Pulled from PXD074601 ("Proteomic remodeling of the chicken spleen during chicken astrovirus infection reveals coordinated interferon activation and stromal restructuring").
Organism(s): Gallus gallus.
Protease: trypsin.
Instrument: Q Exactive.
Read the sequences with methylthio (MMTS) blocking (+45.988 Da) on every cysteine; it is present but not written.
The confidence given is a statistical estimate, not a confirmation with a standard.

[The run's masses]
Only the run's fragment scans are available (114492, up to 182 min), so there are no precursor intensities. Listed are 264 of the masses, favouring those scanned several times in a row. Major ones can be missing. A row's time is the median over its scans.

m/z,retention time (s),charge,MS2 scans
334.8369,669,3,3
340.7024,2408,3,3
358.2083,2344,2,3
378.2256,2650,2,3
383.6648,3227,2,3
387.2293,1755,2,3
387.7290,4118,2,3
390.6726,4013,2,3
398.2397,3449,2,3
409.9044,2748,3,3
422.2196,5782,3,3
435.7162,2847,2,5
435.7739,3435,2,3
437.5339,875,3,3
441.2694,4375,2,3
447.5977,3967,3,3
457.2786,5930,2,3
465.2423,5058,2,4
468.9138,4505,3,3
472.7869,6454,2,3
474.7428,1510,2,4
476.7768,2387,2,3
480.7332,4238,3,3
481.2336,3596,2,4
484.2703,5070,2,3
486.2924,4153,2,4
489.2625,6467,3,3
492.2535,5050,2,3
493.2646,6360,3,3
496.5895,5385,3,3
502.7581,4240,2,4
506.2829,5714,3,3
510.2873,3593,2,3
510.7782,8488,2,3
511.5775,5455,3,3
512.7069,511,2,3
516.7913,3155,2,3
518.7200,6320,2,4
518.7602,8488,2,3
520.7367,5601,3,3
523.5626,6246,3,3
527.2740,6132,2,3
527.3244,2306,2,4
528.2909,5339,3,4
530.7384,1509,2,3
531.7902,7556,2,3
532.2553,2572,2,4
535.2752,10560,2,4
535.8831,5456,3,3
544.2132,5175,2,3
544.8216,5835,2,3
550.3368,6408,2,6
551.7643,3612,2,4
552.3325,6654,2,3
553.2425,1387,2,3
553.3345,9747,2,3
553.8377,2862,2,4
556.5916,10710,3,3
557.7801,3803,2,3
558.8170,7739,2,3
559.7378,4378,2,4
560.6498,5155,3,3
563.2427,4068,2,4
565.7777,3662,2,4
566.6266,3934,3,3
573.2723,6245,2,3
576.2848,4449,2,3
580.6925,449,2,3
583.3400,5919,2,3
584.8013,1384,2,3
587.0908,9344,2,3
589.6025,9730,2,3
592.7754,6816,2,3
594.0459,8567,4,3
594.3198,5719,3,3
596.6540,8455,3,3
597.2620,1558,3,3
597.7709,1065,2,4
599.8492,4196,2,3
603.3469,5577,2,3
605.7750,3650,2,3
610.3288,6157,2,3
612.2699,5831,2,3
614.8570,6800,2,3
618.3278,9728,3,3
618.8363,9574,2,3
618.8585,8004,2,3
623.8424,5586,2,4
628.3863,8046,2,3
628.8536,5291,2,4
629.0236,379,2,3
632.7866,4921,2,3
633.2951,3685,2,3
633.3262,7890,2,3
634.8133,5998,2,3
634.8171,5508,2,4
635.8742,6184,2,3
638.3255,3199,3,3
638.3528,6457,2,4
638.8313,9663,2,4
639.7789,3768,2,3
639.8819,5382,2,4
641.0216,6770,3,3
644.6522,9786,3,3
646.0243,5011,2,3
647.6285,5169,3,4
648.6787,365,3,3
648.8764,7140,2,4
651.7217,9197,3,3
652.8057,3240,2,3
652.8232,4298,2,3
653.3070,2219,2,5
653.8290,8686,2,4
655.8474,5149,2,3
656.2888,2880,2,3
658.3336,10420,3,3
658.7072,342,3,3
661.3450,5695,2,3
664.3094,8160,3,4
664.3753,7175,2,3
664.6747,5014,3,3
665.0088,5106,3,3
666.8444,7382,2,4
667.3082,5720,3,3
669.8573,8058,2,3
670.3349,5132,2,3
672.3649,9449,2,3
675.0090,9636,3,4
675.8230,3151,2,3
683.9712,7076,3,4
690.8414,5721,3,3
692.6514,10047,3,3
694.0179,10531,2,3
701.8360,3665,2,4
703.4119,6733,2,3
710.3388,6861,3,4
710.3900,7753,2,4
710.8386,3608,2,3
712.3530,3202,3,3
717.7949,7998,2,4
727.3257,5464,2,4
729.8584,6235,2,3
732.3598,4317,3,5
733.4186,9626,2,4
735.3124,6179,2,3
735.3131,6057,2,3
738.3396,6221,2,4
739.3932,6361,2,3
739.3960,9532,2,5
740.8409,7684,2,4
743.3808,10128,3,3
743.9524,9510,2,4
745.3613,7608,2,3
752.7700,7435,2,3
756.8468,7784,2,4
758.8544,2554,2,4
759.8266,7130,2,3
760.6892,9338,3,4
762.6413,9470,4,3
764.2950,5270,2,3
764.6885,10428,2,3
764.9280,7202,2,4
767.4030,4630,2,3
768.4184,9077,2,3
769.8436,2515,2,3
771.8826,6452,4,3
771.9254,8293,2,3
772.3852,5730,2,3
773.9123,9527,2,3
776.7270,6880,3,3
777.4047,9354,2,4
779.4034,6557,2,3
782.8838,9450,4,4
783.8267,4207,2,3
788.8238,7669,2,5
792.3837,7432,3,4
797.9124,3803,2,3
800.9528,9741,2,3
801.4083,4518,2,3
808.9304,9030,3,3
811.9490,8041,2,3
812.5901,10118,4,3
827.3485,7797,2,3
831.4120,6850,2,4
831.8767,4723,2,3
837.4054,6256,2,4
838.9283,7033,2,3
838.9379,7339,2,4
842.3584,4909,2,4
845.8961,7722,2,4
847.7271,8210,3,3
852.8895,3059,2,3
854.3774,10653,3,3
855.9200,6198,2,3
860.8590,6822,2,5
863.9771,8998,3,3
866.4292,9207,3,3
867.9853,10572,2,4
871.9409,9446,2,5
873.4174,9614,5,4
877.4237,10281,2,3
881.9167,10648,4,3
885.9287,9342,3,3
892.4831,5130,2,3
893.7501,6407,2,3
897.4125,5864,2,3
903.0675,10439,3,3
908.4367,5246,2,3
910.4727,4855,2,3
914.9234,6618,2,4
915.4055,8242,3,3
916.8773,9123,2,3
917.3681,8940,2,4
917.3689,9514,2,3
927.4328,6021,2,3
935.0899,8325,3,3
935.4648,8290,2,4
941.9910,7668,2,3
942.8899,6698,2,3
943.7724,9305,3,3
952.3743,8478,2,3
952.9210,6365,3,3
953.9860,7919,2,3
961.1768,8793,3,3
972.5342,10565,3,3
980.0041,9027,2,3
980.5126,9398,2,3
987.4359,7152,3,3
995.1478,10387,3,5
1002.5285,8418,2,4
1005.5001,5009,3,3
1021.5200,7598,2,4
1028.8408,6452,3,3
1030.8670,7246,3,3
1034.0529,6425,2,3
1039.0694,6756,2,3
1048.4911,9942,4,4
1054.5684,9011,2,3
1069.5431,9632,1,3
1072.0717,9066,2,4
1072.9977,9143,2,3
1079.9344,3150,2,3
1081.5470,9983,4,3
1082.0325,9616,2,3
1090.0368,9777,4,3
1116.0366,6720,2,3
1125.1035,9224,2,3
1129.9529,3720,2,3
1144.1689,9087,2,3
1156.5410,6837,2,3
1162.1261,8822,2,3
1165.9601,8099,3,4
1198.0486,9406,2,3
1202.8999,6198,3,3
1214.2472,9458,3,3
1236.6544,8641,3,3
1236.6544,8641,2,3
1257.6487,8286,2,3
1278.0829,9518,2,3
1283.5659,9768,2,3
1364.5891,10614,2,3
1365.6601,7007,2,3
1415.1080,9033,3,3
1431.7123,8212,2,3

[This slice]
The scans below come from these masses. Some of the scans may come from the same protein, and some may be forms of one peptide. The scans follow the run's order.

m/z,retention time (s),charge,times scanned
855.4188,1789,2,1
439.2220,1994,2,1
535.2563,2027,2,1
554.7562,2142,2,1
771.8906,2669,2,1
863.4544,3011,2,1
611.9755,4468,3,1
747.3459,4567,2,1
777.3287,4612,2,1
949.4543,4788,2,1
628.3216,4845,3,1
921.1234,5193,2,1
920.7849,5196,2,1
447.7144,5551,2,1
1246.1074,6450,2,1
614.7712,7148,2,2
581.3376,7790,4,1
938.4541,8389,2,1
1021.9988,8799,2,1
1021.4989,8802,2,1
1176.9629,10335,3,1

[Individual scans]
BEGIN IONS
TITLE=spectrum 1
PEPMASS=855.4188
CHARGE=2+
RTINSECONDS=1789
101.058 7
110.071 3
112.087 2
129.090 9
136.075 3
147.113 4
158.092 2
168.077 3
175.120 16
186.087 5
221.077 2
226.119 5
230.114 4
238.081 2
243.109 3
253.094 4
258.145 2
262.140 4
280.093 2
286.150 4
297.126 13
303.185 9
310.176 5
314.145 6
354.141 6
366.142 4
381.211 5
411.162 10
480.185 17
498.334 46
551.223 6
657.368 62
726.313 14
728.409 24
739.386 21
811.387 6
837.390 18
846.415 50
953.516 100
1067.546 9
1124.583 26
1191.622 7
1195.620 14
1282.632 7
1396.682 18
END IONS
Plausible peptides:
* QGQGGSAGNPQAPSAVQR (prob. 0.99)
Labelled peaks:
112.087 imm(R-NH3)
158.092 a2
168.077 b2-H2O
175.120 y1
186.087 b2
226.119 int(PQ)
243.109 int(GQG)
258.145 int(SAV)
286.150 a3
314.145 b3
354.141 b4-NH3
411.162 b5-NH3
657.368 y6
728.409 y7
846.415 precursor-H2O(2+)
953.516 y9
1067.546 y10
1124.583 y11
1195.620 y12
1282.632 y13
1396.682 y15

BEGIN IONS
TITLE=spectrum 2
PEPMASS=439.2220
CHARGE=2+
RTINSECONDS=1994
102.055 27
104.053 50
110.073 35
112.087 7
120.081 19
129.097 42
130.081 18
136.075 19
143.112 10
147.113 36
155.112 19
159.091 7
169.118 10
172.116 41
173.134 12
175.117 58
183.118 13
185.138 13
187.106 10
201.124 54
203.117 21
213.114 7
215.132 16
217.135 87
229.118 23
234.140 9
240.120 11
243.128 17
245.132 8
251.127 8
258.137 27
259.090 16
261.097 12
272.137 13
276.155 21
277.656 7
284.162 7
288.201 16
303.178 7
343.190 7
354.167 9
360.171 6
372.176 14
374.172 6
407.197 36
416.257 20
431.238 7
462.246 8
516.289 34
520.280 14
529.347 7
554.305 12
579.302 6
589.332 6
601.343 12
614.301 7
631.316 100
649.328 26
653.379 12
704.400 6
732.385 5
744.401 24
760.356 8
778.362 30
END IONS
Plausible peptides:
* VEEIMEK (prob. 0.99)
Labelled peaks:
102.055 imm(E)
104.053 imm(M)
147.113 y1
201.124 a2
229.118 b2
276.155 y2
354.167 int(EEI-H2O)
372.176 int(EEI)
374.172 int(EIM)
407.197 y3
520.280 y4
631.316 y5-H2O
649.328 y5
760.356 y6-H2O
778.362 y6

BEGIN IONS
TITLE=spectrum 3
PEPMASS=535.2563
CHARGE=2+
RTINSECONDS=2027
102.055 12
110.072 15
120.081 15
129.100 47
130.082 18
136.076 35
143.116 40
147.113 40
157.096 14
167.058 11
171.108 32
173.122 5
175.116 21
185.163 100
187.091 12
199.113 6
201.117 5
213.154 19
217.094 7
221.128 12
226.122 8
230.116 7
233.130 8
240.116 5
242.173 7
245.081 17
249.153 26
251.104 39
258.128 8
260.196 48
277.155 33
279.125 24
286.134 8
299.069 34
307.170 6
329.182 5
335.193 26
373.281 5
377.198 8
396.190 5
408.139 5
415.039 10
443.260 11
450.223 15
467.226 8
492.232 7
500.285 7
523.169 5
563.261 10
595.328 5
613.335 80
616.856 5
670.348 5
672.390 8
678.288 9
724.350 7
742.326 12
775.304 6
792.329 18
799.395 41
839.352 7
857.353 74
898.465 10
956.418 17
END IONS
Plausible peptides:
* LVDEYDSTK (prob. 0.99)
Labelled peaks:
102.055 imm(E)
136.076 imm(Y)
147.113 y1
185.163 a2
335.193 y3
408.139 int(DEY)
450.223 y4
523.169 int(DEYD)
742.326 y6
857.353 y7
956.418 y8

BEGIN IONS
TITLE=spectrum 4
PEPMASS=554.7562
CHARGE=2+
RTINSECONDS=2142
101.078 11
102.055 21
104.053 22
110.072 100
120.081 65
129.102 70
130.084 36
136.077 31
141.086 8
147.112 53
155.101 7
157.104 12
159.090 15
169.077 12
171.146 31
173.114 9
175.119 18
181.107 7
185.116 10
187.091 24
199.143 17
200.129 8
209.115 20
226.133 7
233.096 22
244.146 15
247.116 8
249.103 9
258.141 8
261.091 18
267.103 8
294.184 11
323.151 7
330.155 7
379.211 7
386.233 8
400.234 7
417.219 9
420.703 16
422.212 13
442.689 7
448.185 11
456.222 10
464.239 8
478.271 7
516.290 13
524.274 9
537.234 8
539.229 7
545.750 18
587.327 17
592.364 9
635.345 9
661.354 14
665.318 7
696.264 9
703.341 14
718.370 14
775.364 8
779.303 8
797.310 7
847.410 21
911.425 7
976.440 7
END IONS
Plausible peptides:
* MEEMAVQGGR via the M+1 peak (prob. 0.90)
Labelled peaks:
102.055 imm(E)
104.053 imm(M)
175.119 y1
233.096 a2
261.091 b2
417.219 y4
516.290 y5
587.327 y6
718.370 y7
847.410 y8

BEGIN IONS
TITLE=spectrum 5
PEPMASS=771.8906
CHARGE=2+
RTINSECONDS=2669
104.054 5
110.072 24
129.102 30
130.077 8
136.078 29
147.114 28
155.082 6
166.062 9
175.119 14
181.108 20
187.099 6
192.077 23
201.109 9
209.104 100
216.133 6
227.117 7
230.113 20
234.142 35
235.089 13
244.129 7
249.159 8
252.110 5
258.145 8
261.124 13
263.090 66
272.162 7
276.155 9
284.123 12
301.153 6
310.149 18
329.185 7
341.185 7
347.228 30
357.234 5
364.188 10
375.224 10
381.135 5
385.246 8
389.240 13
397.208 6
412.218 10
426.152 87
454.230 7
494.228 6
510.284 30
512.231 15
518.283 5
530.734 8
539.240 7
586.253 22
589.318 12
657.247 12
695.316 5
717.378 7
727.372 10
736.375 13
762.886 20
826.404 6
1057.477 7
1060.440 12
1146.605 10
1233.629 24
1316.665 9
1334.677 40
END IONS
Plausible peptides:
* AHTSSTQLQAELEK (prob. 0.99)
Labelled peaks:
110.072 imm(H)
129.102 y1-H2O
147.114 y1
181.108 a2
209.104 b2
258.145 y2-H2O
276.155 y2
310.149 b3
389.240 y3
518.283 y4
589.318 y5
695.316 b7-H2O
717.378 y6
727.372 y13-H2O(2+)
736.375 y13(2+)
762.886 precursor-H2O(2+)
826.404 b8
1146.605 y10
1233.629 y11
1316.665 y12-H2O
1334.677 y12

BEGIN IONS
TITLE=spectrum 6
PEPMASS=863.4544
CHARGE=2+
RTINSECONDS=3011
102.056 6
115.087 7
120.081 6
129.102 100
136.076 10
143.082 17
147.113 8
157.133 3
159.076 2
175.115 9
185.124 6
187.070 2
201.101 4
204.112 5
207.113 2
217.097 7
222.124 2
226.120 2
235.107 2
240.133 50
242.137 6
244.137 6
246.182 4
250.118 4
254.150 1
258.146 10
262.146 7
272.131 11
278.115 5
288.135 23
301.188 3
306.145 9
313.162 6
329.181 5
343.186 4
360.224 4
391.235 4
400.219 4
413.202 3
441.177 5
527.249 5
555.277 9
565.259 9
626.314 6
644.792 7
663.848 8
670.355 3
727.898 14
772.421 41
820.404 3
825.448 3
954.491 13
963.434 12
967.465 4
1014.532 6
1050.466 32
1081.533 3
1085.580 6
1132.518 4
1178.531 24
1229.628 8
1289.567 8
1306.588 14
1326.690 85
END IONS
Plausible peptides:
* AAEKPGSALEPSVENVK (prob. 0.99)
Labelled peaks:
102.056 imm(E)
115.087 a2
129.102 y1-H2O
143.082 b2
147.113 y1
246.182 y2
329.181 int(AEK)
360.224 y3
400.219 b4
413.202 int(EPSV)
527.249 int(PSVEN)
555.277 int(PGSALE)
626.314 int(PSVENV)
663.848 y13(2+)
727.898 y14(2+)
772.421 y7
825.448 b9
954.491 b10
1085.580 y10
1229.628 y12
1326.690 y13

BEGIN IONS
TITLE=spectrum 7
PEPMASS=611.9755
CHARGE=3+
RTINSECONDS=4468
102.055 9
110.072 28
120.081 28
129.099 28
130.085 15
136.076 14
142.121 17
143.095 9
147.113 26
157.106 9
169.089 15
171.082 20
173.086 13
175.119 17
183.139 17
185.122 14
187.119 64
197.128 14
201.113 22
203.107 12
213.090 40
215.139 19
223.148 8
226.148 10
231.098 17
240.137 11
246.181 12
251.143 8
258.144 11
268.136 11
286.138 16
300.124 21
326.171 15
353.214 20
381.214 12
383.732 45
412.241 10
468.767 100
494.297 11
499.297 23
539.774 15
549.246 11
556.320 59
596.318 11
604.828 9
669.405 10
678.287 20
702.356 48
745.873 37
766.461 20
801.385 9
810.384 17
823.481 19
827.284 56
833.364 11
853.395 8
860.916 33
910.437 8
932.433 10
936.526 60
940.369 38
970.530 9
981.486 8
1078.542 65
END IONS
Plausible peptides:
* ITESPDLPKDEDFTVK (prob. 0.99)
Labelled peaks:
102.055 imm(E)
120.081 imm(F)
130.085 y1-NH3
147.113 y1
197.128 b2-H2O
215.139 b2
246.181 y2
326.171 b3-H2O
494.297 y4
539.774 y9(2+)
596.318 y10(2+)
702.356 y12(2+)
745.873 y13(2+)
801.385 y14-H2O(2+)
853.395 y7
860.916 y15(2+)
981.486 y8
1078.542 y9

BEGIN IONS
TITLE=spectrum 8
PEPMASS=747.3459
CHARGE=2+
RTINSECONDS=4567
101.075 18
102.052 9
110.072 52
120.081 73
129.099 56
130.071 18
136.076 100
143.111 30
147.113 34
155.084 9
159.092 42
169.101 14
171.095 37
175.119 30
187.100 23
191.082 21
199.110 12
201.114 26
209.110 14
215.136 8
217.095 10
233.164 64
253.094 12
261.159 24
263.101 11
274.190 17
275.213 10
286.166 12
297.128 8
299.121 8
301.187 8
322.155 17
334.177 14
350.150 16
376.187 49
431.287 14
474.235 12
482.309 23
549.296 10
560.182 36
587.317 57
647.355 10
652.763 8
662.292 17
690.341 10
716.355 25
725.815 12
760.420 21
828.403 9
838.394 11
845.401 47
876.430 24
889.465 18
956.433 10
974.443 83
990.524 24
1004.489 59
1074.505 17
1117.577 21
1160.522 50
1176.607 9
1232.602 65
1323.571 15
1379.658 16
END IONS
Plausible peptides:
* AVYWEEEPSEVR (prob. 0.99)
Labelled peaks:
136.076 imm(Y)
159.092 imm(W)
175.119 y1
274.190 y2
334.177 b3
587.317 y5
662.292 y10(2+)
716.355 y6
845.401 y7
956.433 y8-H2O
974.443 y8
1160.522 y9
1323.571 y10

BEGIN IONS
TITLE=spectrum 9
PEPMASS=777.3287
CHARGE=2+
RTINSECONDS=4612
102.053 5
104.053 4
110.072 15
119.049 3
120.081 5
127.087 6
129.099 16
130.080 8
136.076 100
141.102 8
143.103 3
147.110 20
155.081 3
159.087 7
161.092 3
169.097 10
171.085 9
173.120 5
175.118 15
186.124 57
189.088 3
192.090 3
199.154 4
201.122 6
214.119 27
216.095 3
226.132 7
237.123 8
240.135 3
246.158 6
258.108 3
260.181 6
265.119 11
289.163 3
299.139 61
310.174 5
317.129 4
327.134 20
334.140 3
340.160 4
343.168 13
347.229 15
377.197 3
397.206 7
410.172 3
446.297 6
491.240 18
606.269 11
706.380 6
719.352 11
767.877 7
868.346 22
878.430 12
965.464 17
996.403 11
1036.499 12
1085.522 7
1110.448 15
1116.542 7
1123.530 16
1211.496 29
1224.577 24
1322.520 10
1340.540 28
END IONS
Plausible peptides:
* NVETNQCLDNMAR (prob. 0.99)
Labelled peaks:
104.053 imm(M)
175.118 y1
186.124 a2
214.119 b2
246.158 y2
317.129 int(NMA)
343.168 b3
377.197 y3
491.240 y4
606.269 y5
719.352 y6
868.346 y7
996.403 y8
1110.448 y9
1211.496 y10
1322.520 y11-H2O
1340.540 y11
Likely also present: YYTSASGDEMVSLK, charge 2, m/z 775.85; its peaks: b2 327.134, y3 347.229, y4 446.297, y6 706.380, y8 878.430, y9 965.464, y10 1036.499, y11 1123.530, y12 1224.577

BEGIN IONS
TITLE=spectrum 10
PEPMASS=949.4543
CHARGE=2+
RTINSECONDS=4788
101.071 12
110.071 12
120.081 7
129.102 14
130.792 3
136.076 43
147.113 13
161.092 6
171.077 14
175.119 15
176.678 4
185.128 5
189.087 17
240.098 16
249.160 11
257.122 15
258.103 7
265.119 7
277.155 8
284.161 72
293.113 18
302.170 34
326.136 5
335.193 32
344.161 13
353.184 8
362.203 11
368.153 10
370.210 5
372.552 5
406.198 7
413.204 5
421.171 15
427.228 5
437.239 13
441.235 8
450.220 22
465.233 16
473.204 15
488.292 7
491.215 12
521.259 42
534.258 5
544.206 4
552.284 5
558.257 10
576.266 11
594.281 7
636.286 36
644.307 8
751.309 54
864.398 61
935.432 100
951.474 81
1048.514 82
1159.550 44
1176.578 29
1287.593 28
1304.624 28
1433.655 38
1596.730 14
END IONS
Plausible peptides:
* TSLYEQQLAIDDADSTK (prob. 0.99)
Labelled peaks:
101.071 imm(Q)
129.102 y1-H2O
136.076 imm(Y)
147.113 y1
161.092 a2
171.077 b2-H2O
185.128 int(LA)
189.087 b2
249.160 int(LY-CO)
265.119 int(YE-CO)
277.155 int(LY)
284.161 b3-H2O
293.113 int(YE)
302.170 b3
335.193 y3
370.210 int(QQL)
406.198 int(LYE)
421.171 int(YEQ)
437.239 a4
450.220 y4
465.233 b4
521.259 y5
534.258 int(LYEQ)
576.266 b5-H2O
594.281 b5
636.286 y6
644.307 y12-NH3(2+)
751.309 y7
864.398 y8
935.432 y9
1048.514 y10
1159.550 y11-NH3
1176.578 y11
1287.593 y12-NH3
1304.624 y12
1433.655 y13
1596.730 y14

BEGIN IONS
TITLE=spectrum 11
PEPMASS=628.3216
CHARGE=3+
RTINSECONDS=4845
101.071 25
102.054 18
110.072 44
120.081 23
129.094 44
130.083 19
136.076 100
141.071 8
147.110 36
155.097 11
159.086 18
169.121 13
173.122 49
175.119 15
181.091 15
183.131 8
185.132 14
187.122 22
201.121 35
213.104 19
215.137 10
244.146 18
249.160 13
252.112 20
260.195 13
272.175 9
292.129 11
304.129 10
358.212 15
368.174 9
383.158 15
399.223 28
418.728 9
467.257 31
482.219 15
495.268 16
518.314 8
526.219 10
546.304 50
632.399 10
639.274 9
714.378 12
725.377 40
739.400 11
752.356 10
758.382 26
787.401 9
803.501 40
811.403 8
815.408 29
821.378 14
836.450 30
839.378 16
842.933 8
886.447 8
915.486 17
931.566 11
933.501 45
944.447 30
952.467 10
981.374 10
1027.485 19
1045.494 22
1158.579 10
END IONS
Plausible peptides:
* RLEFPN(deam)GETIVMHNPK (prob. 0.95)
Labelled peaks:
102.054 imm(E)
110.072 imm(H)
120.081 imm(F)
147.110 y1
358.212 y3
368.174 int(VMH)
482.219 int(VMHN)
495.268 y4
546.304 b4
725.377 y6
758.382 b6
815.408 b7
944.447 b8
1027.485 b9-H2O
1045.494 b9
1158.579 b10

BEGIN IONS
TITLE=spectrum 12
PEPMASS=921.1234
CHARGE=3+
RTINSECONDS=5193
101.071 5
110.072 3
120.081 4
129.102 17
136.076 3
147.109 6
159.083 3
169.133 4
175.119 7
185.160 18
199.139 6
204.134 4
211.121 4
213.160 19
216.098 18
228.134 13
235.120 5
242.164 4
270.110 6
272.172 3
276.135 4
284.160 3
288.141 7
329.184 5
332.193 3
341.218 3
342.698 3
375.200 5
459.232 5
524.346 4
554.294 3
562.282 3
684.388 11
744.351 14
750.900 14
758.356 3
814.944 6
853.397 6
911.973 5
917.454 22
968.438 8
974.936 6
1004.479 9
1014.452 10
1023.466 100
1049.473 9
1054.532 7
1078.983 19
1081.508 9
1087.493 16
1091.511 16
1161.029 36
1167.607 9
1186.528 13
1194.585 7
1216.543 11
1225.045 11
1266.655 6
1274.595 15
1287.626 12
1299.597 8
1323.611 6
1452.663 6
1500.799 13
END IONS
Plausible peptides:
* VIVQFQPSATSDEWGTSQDGQARPR via the M+1 peak (prob. 0.90)
Labelled peaks:
101.071 imm(Q)
120.081 imm(F)
175.119 y1
213.160 b2
216.098 int(SQ)
228.134 int(VQ)
272.172 y2
276.135 int(QF)
341.218 int(IVQ)
342.698 y6(2+)
375.200 int(VQF)
684.388 y6
744.351 y13(2+)
974.936 y18(2+)
1014.452 y19-H2O(2+)
1023.466 y19(2+)
1078.983 y20-NH3(2+)
1087.493 y20(2+)
1161.029 y21(2+)
1216.543 y22-NH3(2+)
1225.045 y22(2+)
1274.595 y23(2+)

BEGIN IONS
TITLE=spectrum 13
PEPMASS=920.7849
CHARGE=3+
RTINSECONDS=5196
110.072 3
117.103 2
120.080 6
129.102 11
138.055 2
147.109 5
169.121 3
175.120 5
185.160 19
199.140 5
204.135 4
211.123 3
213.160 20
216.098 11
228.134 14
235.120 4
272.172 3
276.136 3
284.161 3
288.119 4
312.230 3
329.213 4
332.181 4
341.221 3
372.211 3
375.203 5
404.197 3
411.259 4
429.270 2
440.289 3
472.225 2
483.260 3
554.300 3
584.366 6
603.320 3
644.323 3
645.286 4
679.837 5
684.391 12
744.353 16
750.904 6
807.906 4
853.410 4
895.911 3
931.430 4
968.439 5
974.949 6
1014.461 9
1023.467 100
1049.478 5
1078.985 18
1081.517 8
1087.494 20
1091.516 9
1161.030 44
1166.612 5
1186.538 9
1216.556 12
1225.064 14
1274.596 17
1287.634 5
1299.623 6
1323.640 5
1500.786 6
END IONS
Plausible peptides:
* VIVQFQPSATSDEWGTSQDGQARPR (prob. 0.99)
Labelled peaks:
120.080 imm(F)
175.120 y1
213.160 b2
216.098 int(SQ)
228.134 int(VQ)
272.172 y2
276.136 int(QF)
312.230 b3
341.221 int(IVQ)
375.203 int(VQF)
404.197 int(QFQ)
440.289 b4
679.837 y12(2+)
684.391 y6
744.353 y13(2+)
895.911 y16(2+)
931.430 y17(2+)
974.949 y18(2+)
1014.461 y19-H2O(2+)
1023.467 y19(2+)
1078.985 y20-NH3(2+)
1087.494 y20(2+)
1161.030 y21(2+)
1216.556 y22-NH3(2+)
1225.064 y22(2+)
1274.596 y23(2+)

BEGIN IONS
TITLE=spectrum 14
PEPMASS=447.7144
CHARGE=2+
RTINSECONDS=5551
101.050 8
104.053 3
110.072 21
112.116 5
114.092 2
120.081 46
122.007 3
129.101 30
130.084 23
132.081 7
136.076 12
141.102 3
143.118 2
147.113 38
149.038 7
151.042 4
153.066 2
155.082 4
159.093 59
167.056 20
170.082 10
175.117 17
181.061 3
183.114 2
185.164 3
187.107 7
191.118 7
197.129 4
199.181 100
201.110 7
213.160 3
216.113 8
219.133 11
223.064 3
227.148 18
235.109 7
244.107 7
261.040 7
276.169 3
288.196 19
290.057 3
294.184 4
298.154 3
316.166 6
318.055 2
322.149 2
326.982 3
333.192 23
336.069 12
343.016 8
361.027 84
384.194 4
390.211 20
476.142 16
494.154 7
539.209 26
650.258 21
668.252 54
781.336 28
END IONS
Plausible peptides:
* LIECGWK (prob. 0.99)
Labelled peaks:
129.101 y1-H2O
147.113 y1
159.093 imm(W)
199.181 a2
216.113 int(GW-CO)
244.107 int(GW)
316.166 y2-NH3
318.055 int(ECG-H2O)
333.192 y2
336.069 int(ECG)
390.211 y3
539.209 y4
668.252 y5
781.336 y6

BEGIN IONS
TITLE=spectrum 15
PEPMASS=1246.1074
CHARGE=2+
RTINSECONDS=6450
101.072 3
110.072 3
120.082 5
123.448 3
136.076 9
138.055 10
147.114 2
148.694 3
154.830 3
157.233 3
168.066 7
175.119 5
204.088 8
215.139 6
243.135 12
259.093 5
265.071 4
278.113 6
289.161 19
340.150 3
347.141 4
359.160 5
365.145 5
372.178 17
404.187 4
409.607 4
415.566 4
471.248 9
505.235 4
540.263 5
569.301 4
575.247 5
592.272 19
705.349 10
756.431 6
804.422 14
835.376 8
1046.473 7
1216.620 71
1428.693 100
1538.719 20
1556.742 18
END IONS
Plausible peptides:
* LEEVYNSVQPDPESVVLSTDGGR via the M+1 peak (prob. 0.99)
Labelled peaks:
101.072 imm(Q)
136.076 imm(Y)
175.119 y1
215.139 a2
243.135 b2
259.093 int(EE)
278.113 int(YN)
289.161 y3
365.145 int(YNS)
372.178 b3
404.187 y4
471.248 b4
505.235 y5
575.247 y6-NH3
592.272 y6
705.349 y7
804.422 y8
835.376 b7
1216.620 y12
1428.693 y14
1538.719 y15-H2O
1556.742 y15

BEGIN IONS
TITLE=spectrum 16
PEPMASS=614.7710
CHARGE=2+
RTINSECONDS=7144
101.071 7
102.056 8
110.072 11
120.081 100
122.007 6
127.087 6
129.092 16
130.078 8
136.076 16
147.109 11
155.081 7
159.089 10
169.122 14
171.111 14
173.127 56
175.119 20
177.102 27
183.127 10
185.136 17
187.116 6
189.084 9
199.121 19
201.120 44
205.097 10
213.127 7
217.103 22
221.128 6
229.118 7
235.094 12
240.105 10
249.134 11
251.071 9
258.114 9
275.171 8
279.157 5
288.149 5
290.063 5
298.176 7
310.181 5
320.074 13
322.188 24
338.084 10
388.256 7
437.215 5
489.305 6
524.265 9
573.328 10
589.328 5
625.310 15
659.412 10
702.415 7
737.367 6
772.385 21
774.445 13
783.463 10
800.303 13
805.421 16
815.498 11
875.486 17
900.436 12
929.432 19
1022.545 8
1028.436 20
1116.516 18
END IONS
Plausible peptides:
* SIVECVDDFR (prob. 0.98)
Labelled peaks:
102.056 imm(E)
120.081 imm(F)
173.127 a2
175.119 y1
201.120 b2
322.188 y2
437.215 y3
800.303 y6
1028.436 y8

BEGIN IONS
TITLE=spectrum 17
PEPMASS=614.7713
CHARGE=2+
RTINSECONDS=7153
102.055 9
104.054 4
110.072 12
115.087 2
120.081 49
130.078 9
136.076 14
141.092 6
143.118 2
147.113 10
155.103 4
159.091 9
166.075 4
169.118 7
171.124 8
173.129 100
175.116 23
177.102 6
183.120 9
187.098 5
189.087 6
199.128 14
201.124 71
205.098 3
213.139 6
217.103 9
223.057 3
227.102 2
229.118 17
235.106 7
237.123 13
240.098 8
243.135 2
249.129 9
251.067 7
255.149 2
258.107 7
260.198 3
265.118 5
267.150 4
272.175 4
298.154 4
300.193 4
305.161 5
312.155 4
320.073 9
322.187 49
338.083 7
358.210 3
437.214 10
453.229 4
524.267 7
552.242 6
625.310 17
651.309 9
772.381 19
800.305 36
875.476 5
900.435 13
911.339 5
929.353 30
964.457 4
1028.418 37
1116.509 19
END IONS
The same precursor as scan 16 and at about the same time. Shared peaks include that scan's b2, y1, y2, y3, y6 and y8.
Plausible peptides:
* SIVECVDDFR (prob. 0.99)
Labelled peaks:
102.055 imm(E)
120.081 imm(F)
173.129 a2
175.116 y1
201.124 b2
229.118 int(VE)
300.193 b3
305.161 y2-NH3
322.187 y2
437.214 y3
552.242 y4
651.309 y5
800.305 y6
911.339 y7-H2O
929.353 y7
1028.418 y8

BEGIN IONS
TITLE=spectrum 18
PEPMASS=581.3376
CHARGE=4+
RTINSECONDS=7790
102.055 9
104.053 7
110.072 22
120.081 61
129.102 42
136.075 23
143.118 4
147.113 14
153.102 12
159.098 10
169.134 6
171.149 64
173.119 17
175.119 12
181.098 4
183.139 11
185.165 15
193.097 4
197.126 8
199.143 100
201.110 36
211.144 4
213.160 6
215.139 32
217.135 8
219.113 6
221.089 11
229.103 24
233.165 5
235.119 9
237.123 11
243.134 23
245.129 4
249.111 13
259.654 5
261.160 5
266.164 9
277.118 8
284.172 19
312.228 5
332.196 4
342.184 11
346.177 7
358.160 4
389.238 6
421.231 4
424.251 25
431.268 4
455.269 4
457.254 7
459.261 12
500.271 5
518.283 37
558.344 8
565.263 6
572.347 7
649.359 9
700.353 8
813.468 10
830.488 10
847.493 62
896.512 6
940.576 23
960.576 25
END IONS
Plausible peptides:
* IEPMIIEDLSLKPVLIPHHK (prob. 0.90)
Labelled peaks:
102.055 imm(E)
104.053 imm(M)
110.072 imm(H)
129.102 y1-H2O
147.113 y1
215.139 a2
243.134 b2
284.172 y2
421.231 y3
500.271 y4-H2O
518.283 y4
813.468 y14(2+)
940.576 y8

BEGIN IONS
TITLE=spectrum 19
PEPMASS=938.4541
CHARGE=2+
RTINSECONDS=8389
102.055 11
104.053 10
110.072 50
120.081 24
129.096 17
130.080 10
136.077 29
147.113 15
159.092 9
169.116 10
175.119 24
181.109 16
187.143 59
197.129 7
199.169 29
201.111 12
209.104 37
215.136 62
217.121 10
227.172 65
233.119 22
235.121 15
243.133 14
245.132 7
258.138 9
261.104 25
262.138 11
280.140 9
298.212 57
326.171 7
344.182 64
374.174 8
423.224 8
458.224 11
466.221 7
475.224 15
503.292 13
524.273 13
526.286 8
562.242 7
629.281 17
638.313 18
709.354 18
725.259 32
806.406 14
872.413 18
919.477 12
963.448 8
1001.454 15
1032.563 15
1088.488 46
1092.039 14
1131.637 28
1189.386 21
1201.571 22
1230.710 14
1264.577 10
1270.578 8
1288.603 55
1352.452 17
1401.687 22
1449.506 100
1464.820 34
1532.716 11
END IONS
Plausible peptides:
* TLEMLSLSEYANTFEK (prob. 0.99)
Labelled peaks:
102.055 imm(E)
104.053 imm(M)
120.081 imm(F)
136.077 imm(Y)
147.113 y1
187.143 a2
197.129 b2-H2O
215.136 b2
326.171 b3-H2O
344.182 b3
374.174 int(LEM)
423.224 y3
475.224 b4
524.273 y4
638.313 y5
709.354 y6
872.413 y7
1001.454 y8
1088.488 y9
1201.571 y10
1270.578 y11-H2O
1288.603 y11
1401.687 y12
1532.716 y13

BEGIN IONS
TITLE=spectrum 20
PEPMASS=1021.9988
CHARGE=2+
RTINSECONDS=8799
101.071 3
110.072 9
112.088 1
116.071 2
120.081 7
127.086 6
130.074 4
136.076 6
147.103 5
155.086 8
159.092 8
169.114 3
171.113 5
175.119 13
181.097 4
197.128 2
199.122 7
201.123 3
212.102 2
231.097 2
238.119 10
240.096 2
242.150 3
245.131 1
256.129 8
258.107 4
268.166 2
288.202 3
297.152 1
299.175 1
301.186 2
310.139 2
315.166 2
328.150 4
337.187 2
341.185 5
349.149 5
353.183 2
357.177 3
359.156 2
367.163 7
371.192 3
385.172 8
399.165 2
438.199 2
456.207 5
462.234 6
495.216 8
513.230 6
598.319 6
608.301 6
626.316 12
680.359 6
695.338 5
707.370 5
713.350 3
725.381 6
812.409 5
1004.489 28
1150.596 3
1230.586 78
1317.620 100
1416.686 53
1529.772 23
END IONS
Plausible peptides:
* GPTEQLVSPEPEVCEILR via the M+1 peak (prob. 0.99)
Labelled peaks:
101.071 imm(Q)
112.088 imm(R-NH3)
127.086 a2
175.119 y1
231.097 int(TE)
238.119 b3-H2O
240.096 int(EQ-H2O)
242.150 int(QL)
256.129 b3
258.107 int(EQ)
288.202 y2
310.139 int(PTE-H2O)
328.150 int(PTE)
353.183 int(EQL-H2O)
357.177 a4
359.156 int(TEQ)
367.163 b4-H2O
371.192 int(EQL)
385.172 b4
456.207 int(PTEQ)
495.216 b5-H2O
513.230 b5
598.319 a6
608.301 b6-H2O
626.316 b6
707.370 b7-H2O
725.381 b7
812.409 b8
1004.489 y8
1230.586 y10
1317.620 y11
1416.686 y12
1529.772 y13

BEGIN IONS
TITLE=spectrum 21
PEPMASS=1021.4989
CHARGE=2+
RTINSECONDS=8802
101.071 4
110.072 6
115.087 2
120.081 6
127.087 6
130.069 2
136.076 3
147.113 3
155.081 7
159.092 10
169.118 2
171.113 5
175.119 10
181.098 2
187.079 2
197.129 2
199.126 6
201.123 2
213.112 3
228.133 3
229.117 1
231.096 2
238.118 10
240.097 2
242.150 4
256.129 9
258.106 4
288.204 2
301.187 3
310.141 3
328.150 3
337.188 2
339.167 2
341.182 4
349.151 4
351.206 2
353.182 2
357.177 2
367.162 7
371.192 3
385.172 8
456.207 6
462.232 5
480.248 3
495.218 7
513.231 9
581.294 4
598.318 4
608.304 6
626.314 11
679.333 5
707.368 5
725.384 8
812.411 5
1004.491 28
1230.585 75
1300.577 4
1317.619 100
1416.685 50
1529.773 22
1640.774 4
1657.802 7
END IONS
Plausible peptides:
* GPTEQLVSPEPEVCEILR (prob. 0.99)
Labelled peaks:
101.071 imm(Q)
127.087 a2
155.081 b2
175.119 y1
201.123 int(EV-CO)
228.133 a3
229.117 int(EV)
231.096 int(TE)
238.118 b3-H2O
242.150 int(QL)
256.129 b3
288.204 y2
310.141 int(PTE-H2O)
328.150 int(PTE)
353.182 int(EQL-H2O)
357.177 a4
367.162 b4-H2O
371.192 int(EQL)
385.172 b4
456.207 int(PTEQ)
495.218 b5-H2O
513.231 b5
598.318 a6
608.304 b6-H2O
626.314 b6
679.333 y5
707.368 b7-H2O
725.384 b7
812.411 b8
1004.491 y8
1230.585 y10
1317.619 y11
1416.685 y12
1529.773 y13

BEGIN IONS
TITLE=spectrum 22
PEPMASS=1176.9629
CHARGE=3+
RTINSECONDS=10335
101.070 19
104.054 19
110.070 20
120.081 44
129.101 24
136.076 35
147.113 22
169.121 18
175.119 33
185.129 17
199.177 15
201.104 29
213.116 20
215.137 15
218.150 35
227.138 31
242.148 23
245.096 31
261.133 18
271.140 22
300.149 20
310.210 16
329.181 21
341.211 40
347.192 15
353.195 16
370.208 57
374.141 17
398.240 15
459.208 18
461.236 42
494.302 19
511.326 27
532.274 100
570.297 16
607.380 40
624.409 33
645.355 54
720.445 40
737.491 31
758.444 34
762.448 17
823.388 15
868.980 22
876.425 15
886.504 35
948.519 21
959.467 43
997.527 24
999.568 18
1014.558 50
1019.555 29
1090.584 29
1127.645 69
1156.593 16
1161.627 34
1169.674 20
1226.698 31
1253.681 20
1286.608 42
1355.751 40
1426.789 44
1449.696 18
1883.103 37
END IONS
Plausible peptides:
* LLNLGLITESQAYTLEDEVAEVLQQLIANEAK (prob. 0.99)
Labelled peaks:
101.070 imm(Q)
129.101 y1-H2O
136.076 imm(Y)
147.113 y1
185.129 int(IA)
199.177 a2
215.137 int(IT)
218.150 y2
242.148 int(LQ)
329.181 y3-H2O
347.192 y3
370.208 int(LQQ)
398.240 int(LNLG)
459.208 int(TLED)
461.236 y4
494.302 b5-NH3
511.326 b5
532.274 y5
607.380 b6-NH3
624.409 b6
645.355 y6
737.491 b7
758.444 y7
886.504 y8
997.527 y9-NH3
1014.558 y9
1127.645 y10
1226.698 y11
1355.751 y12
1426.789 y13

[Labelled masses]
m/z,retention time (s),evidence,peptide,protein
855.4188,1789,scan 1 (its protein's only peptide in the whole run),QGQGGSAGNPQAPSAVQR,C18orf32 (rests on one peptide)
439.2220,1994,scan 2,VEEIMEK,PPM1B
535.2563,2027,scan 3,LVDEYDSTK,SCG3
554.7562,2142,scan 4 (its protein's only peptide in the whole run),MEEMAVQGGR via the M+1 peak,CASC3 (rests on one peptide)
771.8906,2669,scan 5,AHTSSTQLQAELEK,SEC23IP
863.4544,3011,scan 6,AAEKPGSALEPSVENVK,PPM1B
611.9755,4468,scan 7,ITESPDLPKDEDFTVK,SEC23IP
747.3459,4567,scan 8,AVYWEEEPSEVR,SEC23IP
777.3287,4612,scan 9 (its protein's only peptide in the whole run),NVETNQCLDNMAR,GALNT1 (rests on one peptide)
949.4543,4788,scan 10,TSLYEQQLAIDDADSTK,SCG3
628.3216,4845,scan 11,RLEFPN(deam)GETIVMHNPK,SEC23IP
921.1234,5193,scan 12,VIVQFQPSATSDEWGTSQDGQARPR via the M+1 peak,SEC23IP
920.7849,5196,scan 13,VIVQFQPSATSDEWGTSQDGQARPR,SEC23IP
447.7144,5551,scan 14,LIECGWK,ENY2
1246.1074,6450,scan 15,LEEVYNSVQPDPESVVLSTDGGR via the M+1 peak,SEC23IP
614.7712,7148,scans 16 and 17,SIVECVDDFR,SEC23IP
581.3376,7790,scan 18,IEPMIIEDLSLKPVLIPHHK,SEC23IP
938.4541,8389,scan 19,TLEMLSLSEYANTFEK,SEC23IP
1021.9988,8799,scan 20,GPTEQLVSPEPEVCEILR via the M+1 peak,PPM1B
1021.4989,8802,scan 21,GPTEQLVSPEPEVCEILR,PPM1B
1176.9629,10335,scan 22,LLNLGLITESQAYTLEDEVAEVLQQLIANEAK,SCG3

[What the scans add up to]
- Scans 2, 6, 20 and 21: 3 peptides of Protein phosphatase 1B (PPM1B, A0A8V0ZE41). These scans cover residues 87-103, 214-231 and 320-326 of its 479 residues.
- Scans 3, 10 and 22: 3 peptides of Secretogranin-3 (SCG3, A0A8V0ZIM1). These scans cover residues 148-164, 168-176 and 227-258 of its 517 residues.
- Scans 5, 7, 8, 11, 12, 13, 15, 16, 17, 18 and 19: 9 peptides of SEC23-interacting protein (SEC23IP, A0A8V0XG70). These scans cover residues 402-424, 436-447, 488-528, 569-578, 764-779, 948-967, 1008-1021 and 1040-1055 of its 1117 residues.